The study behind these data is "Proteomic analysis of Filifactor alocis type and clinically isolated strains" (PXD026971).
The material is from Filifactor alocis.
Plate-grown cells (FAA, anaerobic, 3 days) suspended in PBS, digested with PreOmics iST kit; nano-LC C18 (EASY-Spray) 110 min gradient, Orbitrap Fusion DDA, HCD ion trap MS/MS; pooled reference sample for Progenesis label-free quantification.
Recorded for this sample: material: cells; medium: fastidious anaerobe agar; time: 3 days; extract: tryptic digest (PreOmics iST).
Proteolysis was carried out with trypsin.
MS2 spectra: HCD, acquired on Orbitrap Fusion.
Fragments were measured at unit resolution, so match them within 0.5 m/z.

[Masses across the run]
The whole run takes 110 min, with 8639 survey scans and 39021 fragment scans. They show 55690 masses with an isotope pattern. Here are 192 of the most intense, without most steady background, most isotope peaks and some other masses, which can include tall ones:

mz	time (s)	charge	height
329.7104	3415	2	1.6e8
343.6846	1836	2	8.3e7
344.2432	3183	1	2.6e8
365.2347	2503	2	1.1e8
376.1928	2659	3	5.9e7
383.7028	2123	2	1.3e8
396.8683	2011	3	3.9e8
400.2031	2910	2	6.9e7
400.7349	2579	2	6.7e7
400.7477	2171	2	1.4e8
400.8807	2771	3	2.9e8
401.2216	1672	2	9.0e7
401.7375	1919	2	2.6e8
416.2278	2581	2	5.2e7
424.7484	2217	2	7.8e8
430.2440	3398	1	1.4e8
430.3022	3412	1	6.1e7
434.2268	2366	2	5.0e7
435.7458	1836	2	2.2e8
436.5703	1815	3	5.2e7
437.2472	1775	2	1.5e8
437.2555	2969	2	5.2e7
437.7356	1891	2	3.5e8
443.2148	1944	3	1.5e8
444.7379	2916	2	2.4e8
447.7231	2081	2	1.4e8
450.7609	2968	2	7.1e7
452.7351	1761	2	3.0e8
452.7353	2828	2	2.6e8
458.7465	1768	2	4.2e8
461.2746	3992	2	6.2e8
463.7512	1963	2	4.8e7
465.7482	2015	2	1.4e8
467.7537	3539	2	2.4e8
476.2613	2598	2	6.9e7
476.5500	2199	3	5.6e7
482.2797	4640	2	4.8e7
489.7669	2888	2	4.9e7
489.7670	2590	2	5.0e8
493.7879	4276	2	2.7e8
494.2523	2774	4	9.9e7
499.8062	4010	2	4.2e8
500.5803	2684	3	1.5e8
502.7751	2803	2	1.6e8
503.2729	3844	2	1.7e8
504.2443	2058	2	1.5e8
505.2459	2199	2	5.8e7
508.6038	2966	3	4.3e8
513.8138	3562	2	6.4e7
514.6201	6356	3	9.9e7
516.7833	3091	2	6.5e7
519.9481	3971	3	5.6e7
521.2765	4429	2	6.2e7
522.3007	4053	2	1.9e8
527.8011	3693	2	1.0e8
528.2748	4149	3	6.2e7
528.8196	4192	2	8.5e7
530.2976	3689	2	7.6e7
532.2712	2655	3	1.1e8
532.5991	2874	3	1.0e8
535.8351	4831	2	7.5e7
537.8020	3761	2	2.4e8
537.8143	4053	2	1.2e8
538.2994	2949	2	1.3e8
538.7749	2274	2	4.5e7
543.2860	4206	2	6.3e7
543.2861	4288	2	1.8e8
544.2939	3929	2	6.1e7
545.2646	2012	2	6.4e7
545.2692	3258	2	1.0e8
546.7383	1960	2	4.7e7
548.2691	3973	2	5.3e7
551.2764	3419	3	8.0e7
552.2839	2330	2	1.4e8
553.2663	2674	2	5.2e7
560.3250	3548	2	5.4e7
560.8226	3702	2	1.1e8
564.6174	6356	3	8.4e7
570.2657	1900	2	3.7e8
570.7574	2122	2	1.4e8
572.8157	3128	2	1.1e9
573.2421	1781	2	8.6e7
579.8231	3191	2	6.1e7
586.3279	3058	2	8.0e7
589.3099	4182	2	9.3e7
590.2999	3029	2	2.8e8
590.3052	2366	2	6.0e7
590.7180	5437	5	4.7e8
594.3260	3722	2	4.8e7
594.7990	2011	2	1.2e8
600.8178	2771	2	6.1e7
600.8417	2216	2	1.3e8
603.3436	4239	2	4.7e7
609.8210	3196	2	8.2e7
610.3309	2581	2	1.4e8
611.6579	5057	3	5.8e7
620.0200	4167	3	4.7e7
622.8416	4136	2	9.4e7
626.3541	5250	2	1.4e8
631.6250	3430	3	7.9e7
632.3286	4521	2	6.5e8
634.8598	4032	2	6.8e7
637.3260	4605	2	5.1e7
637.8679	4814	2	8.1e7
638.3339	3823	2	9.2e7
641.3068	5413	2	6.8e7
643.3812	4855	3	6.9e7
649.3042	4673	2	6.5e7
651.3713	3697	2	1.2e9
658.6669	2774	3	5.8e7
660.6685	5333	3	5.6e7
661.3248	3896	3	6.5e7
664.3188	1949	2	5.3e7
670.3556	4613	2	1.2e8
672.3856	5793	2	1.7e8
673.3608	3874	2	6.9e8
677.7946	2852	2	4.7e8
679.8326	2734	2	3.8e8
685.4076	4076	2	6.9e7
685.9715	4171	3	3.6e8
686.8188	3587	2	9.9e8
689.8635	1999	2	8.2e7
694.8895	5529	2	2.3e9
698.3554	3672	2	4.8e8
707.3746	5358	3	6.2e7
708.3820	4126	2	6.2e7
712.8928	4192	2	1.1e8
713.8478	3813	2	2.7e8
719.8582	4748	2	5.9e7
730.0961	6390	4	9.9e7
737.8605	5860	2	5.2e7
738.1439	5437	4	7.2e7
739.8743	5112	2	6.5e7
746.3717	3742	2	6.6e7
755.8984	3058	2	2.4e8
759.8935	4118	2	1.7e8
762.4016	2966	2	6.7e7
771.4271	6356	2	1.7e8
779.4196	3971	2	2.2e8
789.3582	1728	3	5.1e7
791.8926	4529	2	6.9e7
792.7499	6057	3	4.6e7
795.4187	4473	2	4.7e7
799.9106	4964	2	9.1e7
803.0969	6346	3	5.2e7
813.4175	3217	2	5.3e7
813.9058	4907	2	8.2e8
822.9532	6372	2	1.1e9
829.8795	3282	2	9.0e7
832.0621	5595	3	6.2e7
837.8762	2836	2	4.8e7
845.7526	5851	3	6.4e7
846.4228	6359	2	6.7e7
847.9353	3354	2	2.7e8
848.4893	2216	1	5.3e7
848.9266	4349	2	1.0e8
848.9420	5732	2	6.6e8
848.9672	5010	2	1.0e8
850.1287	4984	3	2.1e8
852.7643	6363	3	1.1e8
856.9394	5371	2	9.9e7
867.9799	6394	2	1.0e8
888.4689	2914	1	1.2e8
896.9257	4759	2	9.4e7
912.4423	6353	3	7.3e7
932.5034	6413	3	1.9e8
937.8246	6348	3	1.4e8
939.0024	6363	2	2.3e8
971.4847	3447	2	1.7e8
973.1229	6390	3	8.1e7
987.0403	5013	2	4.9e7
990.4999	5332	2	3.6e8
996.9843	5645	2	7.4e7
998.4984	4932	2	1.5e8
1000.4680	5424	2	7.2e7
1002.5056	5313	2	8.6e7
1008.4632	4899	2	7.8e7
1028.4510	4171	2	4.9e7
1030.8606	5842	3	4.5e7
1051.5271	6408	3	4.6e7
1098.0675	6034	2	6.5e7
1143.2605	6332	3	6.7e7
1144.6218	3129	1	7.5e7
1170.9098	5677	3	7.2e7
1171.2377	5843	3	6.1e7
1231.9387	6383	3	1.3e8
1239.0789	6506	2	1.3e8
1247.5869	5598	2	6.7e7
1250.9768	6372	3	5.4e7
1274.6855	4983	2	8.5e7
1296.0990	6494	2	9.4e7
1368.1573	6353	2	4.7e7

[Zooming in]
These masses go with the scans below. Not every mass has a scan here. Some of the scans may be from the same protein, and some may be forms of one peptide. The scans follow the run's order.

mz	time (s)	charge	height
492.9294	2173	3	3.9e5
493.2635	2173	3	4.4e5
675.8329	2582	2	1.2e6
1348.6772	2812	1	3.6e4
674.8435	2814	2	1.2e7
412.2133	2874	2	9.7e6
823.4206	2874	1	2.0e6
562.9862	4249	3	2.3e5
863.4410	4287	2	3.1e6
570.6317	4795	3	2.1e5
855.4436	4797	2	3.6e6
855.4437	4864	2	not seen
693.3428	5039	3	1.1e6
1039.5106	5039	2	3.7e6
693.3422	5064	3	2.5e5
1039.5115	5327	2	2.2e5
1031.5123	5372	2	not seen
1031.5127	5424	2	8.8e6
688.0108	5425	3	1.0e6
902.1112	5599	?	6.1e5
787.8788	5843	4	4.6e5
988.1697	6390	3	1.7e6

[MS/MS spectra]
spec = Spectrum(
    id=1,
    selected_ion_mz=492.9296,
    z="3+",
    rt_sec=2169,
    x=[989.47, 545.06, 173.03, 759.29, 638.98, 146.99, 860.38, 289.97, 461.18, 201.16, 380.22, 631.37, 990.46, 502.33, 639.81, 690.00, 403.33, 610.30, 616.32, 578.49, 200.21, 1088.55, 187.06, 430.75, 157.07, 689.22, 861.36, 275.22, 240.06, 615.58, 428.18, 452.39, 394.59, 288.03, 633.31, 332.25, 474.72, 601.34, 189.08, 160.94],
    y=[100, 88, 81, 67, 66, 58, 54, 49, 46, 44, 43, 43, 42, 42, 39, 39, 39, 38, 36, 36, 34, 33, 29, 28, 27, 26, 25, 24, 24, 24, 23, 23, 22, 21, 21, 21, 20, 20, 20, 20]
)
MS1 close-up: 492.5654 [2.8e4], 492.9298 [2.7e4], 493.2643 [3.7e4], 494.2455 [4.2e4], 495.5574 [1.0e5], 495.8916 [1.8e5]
Peak assignments:
mz,ion
146.99,y1
275.22,y2
461.18,y4
631.37,y6
759.29,y7
380.22,y7++
860.38,y8
430.75,y8++
989.47,y9
1088.55,y10
545.06,y10++
610.30,y11++
638.98,y12++
689.22,y13++
201.16,b2
452.39,b9++
601.34,y11-H2O++
240.06,b3-H2O
173.03,a2
861.36,y8 iso1
990.46,y9 iso1
ID: VTGMVETQGLGEKK [very high]
Protein: Copper amine oxidase domain protein (HMPREF0389_01546, D6GTV7)

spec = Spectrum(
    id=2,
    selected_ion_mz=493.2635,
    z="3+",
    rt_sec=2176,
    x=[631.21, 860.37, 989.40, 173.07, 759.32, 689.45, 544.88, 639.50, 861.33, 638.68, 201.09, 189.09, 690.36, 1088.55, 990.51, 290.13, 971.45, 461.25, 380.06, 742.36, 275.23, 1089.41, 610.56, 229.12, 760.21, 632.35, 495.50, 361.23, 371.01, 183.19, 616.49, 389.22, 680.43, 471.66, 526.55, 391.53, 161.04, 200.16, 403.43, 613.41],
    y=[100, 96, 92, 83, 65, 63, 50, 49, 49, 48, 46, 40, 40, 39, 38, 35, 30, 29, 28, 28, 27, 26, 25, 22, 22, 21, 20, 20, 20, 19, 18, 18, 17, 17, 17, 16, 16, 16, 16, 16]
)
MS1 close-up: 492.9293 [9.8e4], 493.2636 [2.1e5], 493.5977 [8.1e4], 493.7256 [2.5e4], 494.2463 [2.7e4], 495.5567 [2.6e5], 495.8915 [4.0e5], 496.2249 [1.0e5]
Peak assignments:
mz,ion
275.23,y2
461.25,y4
631.21,y6
759.32,y7
380.06,y7++
860.37,y8
989.40,y9
495.50,y9++
1088.55,y10
544.88,y10++
610.56,y11++
638.68,y12++
689.45,y13++
201.09,b2
389.22,b4
742.36,y7-NH3
680.43,y13-H2O++
173.07,a2
371.01,b4-H2O or y7-H2O++
632.35,y6 iso1
760.21,y7 iso1
861.33,y8 iso1
990.51,y9 iso1
1089.41,y10 iso1
ID: VTGMVETQGLGEKK isolated at M+1 [very high]
Protein: Copper amine oxidase domain protein (HMPREF0389_01546, D6GTV7)

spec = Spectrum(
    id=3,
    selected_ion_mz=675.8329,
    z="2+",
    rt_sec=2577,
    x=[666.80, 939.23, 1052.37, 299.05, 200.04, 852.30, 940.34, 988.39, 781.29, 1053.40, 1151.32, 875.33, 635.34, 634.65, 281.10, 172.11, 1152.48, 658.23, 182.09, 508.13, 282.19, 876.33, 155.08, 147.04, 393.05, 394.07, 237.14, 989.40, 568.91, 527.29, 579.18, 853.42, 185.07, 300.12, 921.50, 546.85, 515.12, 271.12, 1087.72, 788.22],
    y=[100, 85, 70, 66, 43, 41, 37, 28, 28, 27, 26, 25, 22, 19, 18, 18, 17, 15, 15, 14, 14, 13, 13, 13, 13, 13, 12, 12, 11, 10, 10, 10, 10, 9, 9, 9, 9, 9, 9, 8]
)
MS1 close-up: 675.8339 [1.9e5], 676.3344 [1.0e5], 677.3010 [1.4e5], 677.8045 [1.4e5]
Peak assignments:
mz,ion
147.04,y1
393.05,y3
508.13,y4
579.18,y5
781.29,y7
852.30,y8
939.23,y9
1052.37,y10
1151.32,y11
200.04,b2
299.05,b3
182.09,b2-H2O
281.10,b3-H2O
172.11,a2
271.12,a3
666.80,precursor-H2O++
853.42,y8 iso1
940.34,y9 iso1
1053.40,y10 iso1
1152.48,y11 iso1
ID: QAVLSADSADM(ox)VK [very high]
Protein: Copper amine oxidase domain protein (HMPREF0389_01546, D6GTV7)

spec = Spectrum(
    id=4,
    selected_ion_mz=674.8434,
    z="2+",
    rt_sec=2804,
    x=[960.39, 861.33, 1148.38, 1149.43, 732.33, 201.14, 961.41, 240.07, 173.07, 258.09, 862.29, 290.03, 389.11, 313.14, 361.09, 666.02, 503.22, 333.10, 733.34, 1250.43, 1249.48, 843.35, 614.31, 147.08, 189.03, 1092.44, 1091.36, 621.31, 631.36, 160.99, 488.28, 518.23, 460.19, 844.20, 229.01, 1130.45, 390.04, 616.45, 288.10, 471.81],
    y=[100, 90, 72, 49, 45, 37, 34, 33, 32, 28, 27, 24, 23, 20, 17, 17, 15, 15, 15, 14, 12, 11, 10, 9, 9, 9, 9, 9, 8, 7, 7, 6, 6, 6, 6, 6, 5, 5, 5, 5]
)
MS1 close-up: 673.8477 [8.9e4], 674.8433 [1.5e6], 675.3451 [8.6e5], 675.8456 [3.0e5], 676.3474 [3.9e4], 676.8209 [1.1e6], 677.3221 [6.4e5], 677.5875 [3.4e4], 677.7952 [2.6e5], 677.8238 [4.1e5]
Compared with scan 1, the neutral mass is about 128.09 Da lighter. Shared peaks include scan 1's b2 and y1. Moved by the same mass: that scan's y4 to 333.10 (y3 here), y6 to 503.22 (y5 here), y7 to 631.36 (y6 here), y8 to 732.33 (y7 here), y9 to 861.33 (y8 here).
Peak assignments:
mz,ion
147.08,y1
333.10,y3
503.22,y5
631.36,y6
732.33,y7
861.33,y8
960.39,y9
1091.36,y10
1148.38,y11
1249.48,y12
201.14,b2
258.09,b3
389.11,b4
488.28,b5
614.31,y6-NH3
843.35,y8-H2O
471.81,y9-H2O++
1130.45,y11-H2O
616.45,y12-H2O++
240.07,b3-H2O
173.07,a2
361.09,a4
460.19,a5
666.02,precursor-H2O++
390.04,b4 iso1
733.34,y7 iso1
844.20,y8-H2O iso1
862.29,y8 iso1
961.41,y9 iso1
1149.43,y11 iso1
ID: VTGMVETQGLGEK [very high]
Protein: Copper amine oxidase domain protein (HMPREF0389_01546, D6GTV7)

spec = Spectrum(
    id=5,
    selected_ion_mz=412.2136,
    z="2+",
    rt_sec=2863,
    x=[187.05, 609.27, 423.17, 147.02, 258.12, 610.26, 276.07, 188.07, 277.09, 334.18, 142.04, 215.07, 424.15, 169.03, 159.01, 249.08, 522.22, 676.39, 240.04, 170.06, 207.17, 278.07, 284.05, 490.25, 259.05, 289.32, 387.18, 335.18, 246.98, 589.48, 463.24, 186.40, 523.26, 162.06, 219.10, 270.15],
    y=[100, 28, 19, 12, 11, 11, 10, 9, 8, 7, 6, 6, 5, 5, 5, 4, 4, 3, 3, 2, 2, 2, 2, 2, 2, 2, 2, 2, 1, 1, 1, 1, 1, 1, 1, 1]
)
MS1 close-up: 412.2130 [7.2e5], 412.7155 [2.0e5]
Peak assignments:
mz,ion
147.02,y1
276.07,y2
423.17,y3
522.22,y4
609.27,y5
215.07,b2
258.12,y2-H2O
187.05,a2
424.15,y3 iso1
523.26,y4 iso1
610.26,y5 iso1
ID: DVSVFEK [very high]
Protein: Copper amine oxidase domain protein (HMPREF0389_01546, D6GTV7)

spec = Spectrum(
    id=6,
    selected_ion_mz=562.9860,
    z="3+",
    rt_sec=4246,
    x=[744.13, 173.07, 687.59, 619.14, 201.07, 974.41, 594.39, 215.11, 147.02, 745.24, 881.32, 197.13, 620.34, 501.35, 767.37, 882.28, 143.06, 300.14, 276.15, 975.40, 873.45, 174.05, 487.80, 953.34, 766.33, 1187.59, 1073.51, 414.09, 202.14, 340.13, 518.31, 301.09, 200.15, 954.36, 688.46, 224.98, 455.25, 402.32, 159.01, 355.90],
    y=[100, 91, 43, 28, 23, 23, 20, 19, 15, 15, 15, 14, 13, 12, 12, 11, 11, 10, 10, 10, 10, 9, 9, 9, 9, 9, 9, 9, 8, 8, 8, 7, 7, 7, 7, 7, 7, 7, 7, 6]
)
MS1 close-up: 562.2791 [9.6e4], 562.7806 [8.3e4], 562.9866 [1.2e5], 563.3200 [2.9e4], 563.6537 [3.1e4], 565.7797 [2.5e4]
Peak assignments:
mz,ion
147.02,y1
402.32,y4
501.35,y5
873.45,y8
974.41,y9
487.80,y9++
1073.51,y10
1187.59,y11
594.39,y11++
687.59,y12++
744.13,y13++
201.07,b2
173.07,a2
159.01,imm. W
975.40,y9 iso1
ID: SILWNVTKEDVAAIK [very high]
Protein: Copper amine oxidase domain protein (HMPREF0389_01546, D6GTV7)

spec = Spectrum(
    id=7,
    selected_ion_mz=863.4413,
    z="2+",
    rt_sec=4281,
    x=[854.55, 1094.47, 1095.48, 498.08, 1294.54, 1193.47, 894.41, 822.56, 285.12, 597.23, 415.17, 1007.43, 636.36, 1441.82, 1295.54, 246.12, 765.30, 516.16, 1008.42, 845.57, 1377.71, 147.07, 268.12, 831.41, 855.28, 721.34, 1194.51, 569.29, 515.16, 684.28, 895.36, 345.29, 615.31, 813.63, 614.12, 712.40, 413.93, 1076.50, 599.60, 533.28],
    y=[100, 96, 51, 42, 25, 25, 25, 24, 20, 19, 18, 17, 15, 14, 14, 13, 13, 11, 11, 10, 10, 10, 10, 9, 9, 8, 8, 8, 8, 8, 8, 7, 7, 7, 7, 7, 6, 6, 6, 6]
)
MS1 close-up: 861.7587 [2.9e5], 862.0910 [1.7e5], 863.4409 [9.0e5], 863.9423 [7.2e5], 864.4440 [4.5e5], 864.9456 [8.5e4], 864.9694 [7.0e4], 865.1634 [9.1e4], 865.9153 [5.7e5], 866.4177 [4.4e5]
Peak assignments:
mz,ion
147.07,y1
246.12,y2
345.29,y3
636.36,y6
765.30,y7
894.41,y8
1007.43,y9
1094.47,y10
1193.47,y11
597.23,y11++
1294.54,y12
1441.82,y13
721.34,y13++
285.12,b3
533.28,b5
1076.50,y10-H2O
712.40,y13-H2O++
268.12,b3-NH3
415.17,b4-NH3
515.16,b5-H2O
516.16,b5-NH3
614.12,b6-H2O
615.31,b6-NH3
854.55,precursor-H2O++
895.36,y8 iso1
1008.42,y9 iso1
1095.48,y10 iso1
1194.51,y11 iso1
1295.54,y12 iso1
ID: QGVM(ox)TVSLEEGSFVVK [very high]
Protein: Copper amine oxidase domain protein (HMPREF0389_01546, D6GTV7)

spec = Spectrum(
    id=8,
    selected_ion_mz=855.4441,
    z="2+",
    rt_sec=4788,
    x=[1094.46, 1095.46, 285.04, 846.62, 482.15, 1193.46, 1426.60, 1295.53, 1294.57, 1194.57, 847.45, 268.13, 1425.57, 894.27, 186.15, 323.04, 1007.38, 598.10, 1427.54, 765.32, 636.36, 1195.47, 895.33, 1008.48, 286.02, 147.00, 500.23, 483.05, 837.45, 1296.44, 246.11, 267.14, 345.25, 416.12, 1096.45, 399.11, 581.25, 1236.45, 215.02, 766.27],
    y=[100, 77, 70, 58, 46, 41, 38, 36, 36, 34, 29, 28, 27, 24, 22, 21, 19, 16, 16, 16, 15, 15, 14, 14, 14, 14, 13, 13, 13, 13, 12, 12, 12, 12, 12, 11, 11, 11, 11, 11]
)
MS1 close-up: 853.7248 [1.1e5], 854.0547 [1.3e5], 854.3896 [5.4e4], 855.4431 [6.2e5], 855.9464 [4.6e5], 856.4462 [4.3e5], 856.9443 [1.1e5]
Relative to scan 7, the neutral mass is about 15.99 Da lighter. Recurring here: that scan's y3, y6, y7, y8, y9, y10, y11 and y12. Moved by the same mass: that scan's y13 to 1425.57.
Peak assignments:
mz,ion
147.00,y1
246.11,y2
345.25,y3
636.36,y6
765.32,y7
894.27,y8
1007.38,y9
1094.46,y10
1193.46,y11
1294.57,y12
1425.57,y13
186.15,b2
285.04,b3
416.12,b4
267.14,b3-H2O
268.13,b3-NH3
399.11,b4-NH3
500.23,b5-NH3
598.10,b6-H2O
846.62,precursor-H2O++
895.33,y8 iso1
1008.48,y9 iso1
1095.46,y10 iso1
1194.57,y11 iso1
1295.53,y12 iso1
ID: QGVMTVSLEEGSFVVK [very high]
Protein: Copper amine oxidase domain protein (HMPREF0389_01546, D6GTV7)

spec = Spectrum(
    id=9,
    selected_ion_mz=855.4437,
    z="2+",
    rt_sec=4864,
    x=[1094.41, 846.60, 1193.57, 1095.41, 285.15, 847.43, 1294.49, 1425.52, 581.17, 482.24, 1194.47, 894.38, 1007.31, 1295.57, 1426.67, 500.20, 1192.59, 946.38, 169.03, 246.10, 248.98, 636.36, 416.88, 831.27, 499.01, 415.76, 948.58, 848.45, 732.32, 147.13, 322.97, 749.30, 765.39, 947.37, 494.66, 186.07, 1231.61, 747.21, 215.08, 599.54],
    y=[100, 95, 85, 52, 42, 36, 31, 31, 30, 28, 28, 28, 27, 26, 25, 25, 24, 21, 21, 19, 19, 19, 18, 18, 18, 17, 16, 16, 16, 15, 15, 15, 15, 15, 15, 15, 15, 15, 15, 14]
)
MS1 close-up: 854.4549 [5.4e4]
Same precursor as scan 8. Shared peaks include that scan's y6, y7, y8, y9, y10, y11, y12 and y13.
Peak assignments:
mz,ion
147.13,y1
246.10,y2
636.36,y6
765.39,y7
894.38,y8
1007.31,y9
1094.41,y10
1193.57,y11
1294.49,y12
1425.52,y13
186.07,b2
285.15,b3
747.21,y7-H2O
169.03,b2-NH3
499.01,b5-H2O
500.20,b5-NH3
846.60,precursor-H2O++
1095.41,y10 iso1
1194.47,y11 iso1
1295.57,y12 iso1
1426.67,y13 iso1
ID: QGVMTVSLEEGSFVVK [very high]
Protein: Copper amine oxidase domain protein (HMPREF0389_01546, D6GTV7)

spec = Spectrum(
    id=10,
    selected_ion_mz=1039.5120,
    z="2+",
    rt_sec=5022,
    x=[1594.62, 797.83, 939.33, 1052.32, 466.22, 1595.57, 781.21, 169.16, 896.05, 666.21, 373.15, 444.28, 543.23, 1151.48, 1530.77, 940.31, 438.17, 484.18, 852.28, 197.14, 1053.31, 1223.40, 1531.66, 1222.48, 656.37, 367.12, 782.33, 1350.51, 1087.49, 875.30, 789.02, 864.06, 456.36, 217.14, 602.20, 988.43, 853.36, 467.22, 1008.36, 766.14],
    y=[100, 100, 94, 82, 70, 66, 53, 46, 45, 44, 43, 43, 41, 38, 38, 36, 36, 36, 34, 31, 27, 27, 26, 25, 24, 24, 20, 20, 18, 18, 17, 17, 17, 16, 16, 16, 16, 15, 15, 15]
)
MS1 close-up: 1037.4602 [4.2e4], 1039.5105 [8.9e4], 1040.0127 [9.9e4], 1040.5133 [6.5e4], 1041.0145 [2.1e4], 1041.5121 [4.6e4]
Compared with scan 3, this peptide measures about 727.36 Da heavier. The peaks in common include scan 3's y7, y8, y9, y10 and y11.
Peak assignments:
mz,ion
666.21,y6
781.21,y7
852.28,y8
939.33,y9
1052.32,y10
1151.48,y11
1222.48,y12
1350.51,y13
1594.62,y15
797.83,y15++
896.05,y17++
484.18,b5
789.02,y15-H2O++
367.12,b4-H2O
466.22,b5-H2O
1008.36,b10-H2O
467.22,b5-H2O iso1
782.33,y7 iso1
853.36,y8 iso1
940.31,y9 iso1
1053.31,y10 iso1
1595.57,y15 iso1
ID: EGTPVPFQAVLSADSADM(ox)VK [very high]
Protein: Copper amine oxidase domain protein (HMPREF0389_01546, D6GTV7)

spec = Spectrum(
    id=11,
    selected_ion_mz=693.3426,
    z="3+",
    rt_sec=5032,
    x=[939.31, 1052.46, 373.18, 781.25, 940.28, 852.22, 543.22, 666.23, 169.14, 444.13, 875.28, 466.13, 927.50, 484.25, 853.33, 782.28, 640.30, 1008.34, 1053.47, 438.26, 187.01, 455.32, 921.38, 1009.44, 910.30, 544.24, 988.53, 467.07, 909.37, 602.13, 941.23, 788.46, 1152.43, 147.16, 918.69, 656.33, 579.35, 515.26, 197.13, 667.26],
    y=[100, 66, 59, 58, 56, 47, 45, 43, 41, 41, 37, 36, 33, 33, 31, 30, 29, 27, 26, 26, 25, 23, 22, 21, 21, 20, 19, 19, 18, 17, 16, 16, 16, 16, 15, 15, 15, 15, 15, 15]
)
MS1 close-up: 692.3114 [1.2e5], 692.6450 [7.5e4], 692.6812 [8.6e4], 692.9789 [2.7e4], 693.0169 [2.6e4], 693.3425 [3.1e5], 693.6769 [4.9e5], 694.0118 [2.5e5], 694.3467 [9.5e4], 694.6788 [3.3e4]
Same neutral mass as scan 10, in a different charge state and at about the same time. Recurring here: that scan's b5, y6, y7, y8, y9 and y10.
Peak assignments:
mz,ion
147.16,y1
197.13,y3++
579.35,y5
666.23,y6
781.25,y7
852.22,y8
939.31,y9
1052.46,y10
187.01,b2
484.25,b5
927.50,b9
921.38,y9-H2O
466.13,b5-H2O
909.37,b9-H2O
910.30,b9-NH3
640.30,b13-H2O++
667.26,y6 iso1
782.28,y7 iso1
853.33,y8 iso1
940.28,y9 iso1
1053.47,y10 iso1
ID: EGTPVPFQAVLSADSADM(ox)VK [very high]
Protein: Copper amine oxidase domain protein (HMPREF0389_01546, D6GTV7)

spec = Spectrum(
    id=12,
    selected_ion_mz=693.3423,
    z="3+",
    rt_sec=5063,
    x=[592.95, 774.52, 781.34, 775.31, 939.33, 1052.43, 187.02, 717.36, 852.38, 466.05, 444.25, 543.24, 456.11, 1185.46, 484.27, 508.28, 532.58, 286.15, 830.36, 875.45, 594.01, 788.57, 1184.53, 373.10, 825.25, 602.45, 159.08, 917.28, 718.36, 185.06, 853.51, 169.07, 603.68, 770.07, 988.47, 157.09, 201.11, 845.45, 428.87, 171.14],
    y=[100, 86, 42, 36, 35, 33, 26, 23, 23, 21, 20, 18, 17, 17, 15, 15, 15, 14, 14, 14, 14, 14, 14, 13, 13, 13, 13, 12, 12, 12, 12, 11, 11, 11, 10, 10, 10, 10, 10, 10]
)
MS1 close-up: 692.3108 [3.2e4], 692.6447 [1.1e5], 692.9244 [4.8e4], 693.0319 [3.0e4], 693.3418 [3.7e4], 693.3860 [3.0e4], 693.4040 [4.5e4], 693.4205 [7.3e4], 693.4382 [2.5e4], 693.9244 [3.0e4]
The same precursor as scan 11. Shared peaks include that scan's b2, b5, y7, y8, y9 and y10.
Peak assignments:
mz,ion
508.28,y4
781.34,y7
852.38,y8
939.33,y9
1052.43,y10
187.02,b2
484.27,b5
428.87,b8++
917.28,b18++
169.07,b2-H2O
159.08,a2
853.51,y8 iso1
ID: EGTPVPFQAVLSADSADM(ox)VK [high]
Protein: Copper amine oxidase domain protein (HMPREF0389_01546, D6GTV7)

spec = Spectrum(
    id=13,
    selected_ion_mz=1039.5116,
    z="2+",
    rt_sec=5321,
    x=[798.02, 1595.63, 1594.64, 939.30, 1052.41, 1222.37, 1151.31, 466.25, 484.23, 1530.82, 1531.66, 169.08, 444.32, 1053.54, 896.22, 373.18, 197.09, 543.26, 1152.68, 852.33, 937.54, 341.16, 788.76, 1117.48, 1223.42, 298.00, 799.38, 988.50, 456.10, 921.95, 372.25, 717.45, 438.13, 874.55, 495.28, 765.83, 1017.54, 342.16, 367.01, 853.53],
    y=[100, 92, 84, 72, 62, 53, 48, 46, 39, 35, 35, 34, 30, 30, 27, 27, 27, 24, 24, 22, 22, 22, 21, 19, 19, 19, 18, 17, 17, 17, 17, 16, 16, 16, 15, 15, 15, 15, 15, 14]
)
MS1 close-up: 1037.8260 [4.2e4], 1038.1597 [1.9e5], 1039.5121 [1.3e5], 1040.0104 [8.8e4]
The same precursor as scan 10, but 5 min later. The peaks in common include that scan's y8, y9, y10, y11, y12, y15, y15++ and y17++.
Peak assignments:
mz,ion
852.33,y8
939.30,y9
1052.41,y10
1151.31,y11
1222.37,y12
1594.64,y15
798.02,y15++
896.22,y17++
484.23,b5
788.76,y15-H2O++
937.54,y18-H2O++
169.08,b2-H2O
367.01,b4-H2O
466.25,b5-H2O
456.10,a5
853.53,y8 iso1
1053.54,y10 iso1
1223.42,y12 iso1
1595.63,y15 iso1
ID: EGTPVPFQAVLSADSADM(ox)VK [high]
Protein: Copper amine oxidase domain protein (HMPREF0389_01546, D6GTV7)

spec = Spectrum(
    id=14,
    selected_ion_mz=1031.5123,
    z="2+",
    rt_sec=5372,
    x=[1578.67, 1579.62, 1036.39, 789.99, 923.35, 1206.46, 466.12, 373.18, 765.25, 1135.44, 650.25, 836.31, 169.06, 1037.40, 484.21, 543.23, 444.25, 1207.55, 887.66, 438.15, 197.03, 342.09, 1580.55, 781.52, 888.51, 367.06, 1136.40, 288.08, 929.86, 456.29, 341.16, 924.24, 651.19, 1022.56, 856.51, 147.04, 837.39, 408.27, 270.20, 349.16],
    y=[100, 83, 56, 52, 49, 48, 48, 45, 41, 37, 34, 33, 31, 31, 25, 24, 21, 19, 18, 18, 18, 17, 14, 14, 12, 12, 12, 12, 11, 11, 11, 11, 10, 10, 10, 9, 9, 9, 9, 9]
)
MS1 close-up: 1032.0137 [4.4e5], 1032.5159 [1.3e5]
Compared with scan 12, the neutral mass is about 16.00 Da lighter. Recurring here: scan 12's b5. Moved by the same mass: that scan's y7 to 765.25, y8 to 836.31, y9 to 923.35, y10 to 1036.39.
Peak assignments:
mz,ion
147.04,y1
650.25,y6
765.25,y7
836.31,y8
923.35,y9
1036.39,y10
1135.44,y11
1206.46,y12
1578.67,y15
789.99,y15++
288.08,b3
484.21,b5
856.51,b8
169.06,b2-H2O
367.06,b4-H2O
466.12,b5-H2O
456.29,a5
1022.56,precursor-H2O++
651.19,y6 iso1
837.39,y8 iso1
924.24,y9 iso1
1037.40,y10 iso1
1136.40,y11 iso1
1207.55,y12 iso1
1579.62,y15 iso1
ID: EGTPVPFQAVLSADSADMVK [very high]
Protein: Copper amine oxidase domain protein (HMPREF0389_01546, D6GTV7)

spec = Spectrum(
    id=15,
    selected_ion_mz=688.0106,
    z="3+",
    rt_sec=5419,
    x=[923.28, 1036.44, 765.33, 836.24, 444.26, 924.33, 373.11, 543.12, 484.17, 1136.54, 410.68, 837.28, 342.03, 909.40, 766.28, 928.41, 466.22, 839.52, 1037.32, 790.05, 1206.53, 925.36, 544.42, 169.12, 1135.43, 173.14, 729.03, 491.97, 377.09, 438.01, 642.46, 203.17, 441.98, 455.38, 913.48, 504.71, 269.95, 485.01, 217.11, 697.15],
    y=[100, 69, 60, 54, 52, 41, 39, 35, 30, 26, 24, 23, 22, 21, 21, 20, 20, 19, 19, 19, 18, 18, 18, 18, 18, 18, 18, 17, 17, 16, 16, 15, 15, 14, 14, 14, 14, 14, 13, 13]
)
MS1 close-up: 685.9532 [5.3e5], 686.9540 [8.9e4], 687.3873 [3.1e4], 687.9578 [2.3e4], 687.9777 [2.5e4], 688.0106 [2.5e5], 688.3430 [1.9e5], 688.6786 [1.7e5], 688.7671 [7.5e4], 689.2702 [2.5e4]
The same neutral mass as scan 14, in a different charge state. Recurring here: that scan's b5, y7, y8, y9, y10, y11, y12 and y15++.
Peak assignments:
mz,ion
377.09,y3
491.97,y4
765.33,y7
836.24,y8
923.28,y9
1036.44,y10
1135.43,y11
1206.53,y12
790.05,y15++
839.52,y16++
484.17,b5
169.12,b2-H2O
269.95,b3-H2O
466.22,b5-H2O
504.71,b10-H2O++
909.40,b9-H2O or b18++
766.28,y7 iso1
837.28,y8 iso1
924.33,y9 iso1
1037.32,y10 iso1
ID: EGTPVPFQAVLSADSADMVK [very high]
Protein: Copper amine oxidase domain protein (HMPREF0389_01546, D6GTV7)

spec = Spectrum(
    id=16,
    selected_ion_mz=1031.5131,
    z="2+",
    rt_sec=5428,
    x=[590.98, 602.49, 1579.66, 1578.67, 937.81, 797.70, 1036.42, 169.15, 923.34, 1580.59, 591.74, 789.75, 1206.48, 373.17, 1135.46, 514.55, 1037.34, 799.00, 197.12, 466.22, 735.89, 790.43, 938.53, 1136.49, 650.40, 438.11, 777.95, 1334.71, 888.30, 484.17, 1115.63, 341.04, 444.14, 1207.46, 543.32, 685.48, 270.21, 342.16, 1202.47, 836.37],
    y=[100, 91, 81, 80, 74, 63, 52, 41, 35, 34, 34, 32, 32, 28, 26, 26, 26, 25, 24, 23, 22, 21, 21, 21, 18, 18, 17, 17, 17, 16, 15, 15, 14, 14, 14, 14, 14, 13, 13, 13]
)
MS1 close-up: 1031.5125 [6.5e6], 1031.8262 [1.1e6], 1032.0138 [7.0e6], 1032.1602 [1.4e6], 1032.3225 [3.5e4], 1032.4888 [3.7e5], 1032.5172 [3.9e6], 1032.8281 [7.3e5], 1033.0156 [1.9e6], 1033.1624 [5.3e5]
The same precursor as scan 14. Shared peaks include that scan's y6, y8, y9, y10, y11, y12, y15 and y15++.
Peak assignments:
mz,ion
650.40,y6
836.37,y8
923.34,y9
1036.42,y10
1135.46,y11
1206.48,y12
1334.71,y13
1578.67,y15
789.75,y15++
888.30,y17++
938.53,y18++
484.17,b5
466.22,b5-H2O
1037.34,y10 iso1
1136.49,y11 iso1
1207.46,y12 iso1
1579.66,y15 iso1
ID: EGTPVPFQAVLSADSADMVK [very high]
Protein: Copper amine oxidase domain protein (HMPREF0389_01546, D6GTV7)

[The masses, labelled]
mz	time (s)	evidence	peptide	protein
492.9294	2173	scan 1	VTGMVETQGLGEKK	Copper amine oxidase domain protein (D6GTV7)
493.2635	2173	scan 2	VTGMVETQGLGEKK isolated at M+1	Copper amine oxidase domain protein (D6GTV7)
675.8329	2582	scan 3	QAVLSADSADM(ox)VK	Copper amine oxidase domain protein (D6GTV7)
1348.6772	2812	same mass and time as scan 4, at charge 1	VTGMVETQGLGEK	Copper amine oxidase domain protein (D6GTV7)
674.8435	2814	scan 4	VTGMVETQGLGEK	Copper amine oxidase domain protein (D6GTV7)
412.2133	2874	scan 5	DVSVFEK	Copper amine oxidase domain protein (D6GTV7)
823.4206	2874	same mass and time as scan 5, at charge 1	DVSVFEK	Copper amine oxidase domain protein (D6GTV7)
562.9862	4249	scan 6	SILWNVTKEDVAAIK	Copper amine oxidase domain protein (D6GTV7)
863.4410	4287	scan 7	QGVM(ox)TVSLEEGSFVVK	Copper amine oxidase domain protein (D6GTV7)
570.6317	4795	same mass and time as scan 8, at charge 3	QGVMTVSLEEGSFVVK	Copper amine oxidase domain protein (D6GTV7)
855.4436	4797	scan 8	QGVMTVSLEEGSFVVK	Copper amine oxidase domain protein (D6GTV7)
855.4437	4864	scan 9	QGVMTVSLEEGSFVVK	Copper amine oxidase domain protein (D6GTV7)
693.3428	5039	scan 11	EGTPVPFQAVLSADSADM(ox)VK	Copper amine oxidase domain protein (D6GTV7)
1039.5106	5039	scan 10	EGTPVPFQAVLSADSADM(ox)VK	Copper amine oxidase domain protein (D6GTV7)
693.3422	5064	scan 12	EGTPVPFQAVLSADSADM(ox)VK	Copper amine oxidase domain protein (D6GTV7)
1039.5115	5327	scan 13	EGTPVPFQAVLSADSADM(ox)VK	Copper amine oxidase domain protein (D6GTV7)
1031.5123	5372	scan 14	EGTPVPFQAVLSADSADMVK	Copper amine oxidase domain protein (D6GTV7)
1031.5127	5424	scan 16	EGTPVPFQAVLSADSADMVK	Copper amine oxidase domain protein (D6GTV7)
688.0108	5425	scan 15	EGTPVPFQAVLSADSADMVK	Copper amine oxidase domain protein (D6GTV7)
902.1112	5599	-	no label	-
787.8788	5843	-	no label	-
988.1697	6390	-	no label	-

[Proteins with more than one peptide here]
- Scans 1, 2, 3, 4, 5, 6, 7, 8, 9, 10, 11, 12, 13, 14, 15 and 16: 7 peptides of Copper amine oxidase domain protein (HMPREF0389_01546, D6GTV7). These scans cover residues 36-71, 85-106 and 113-126 of its 667 residues.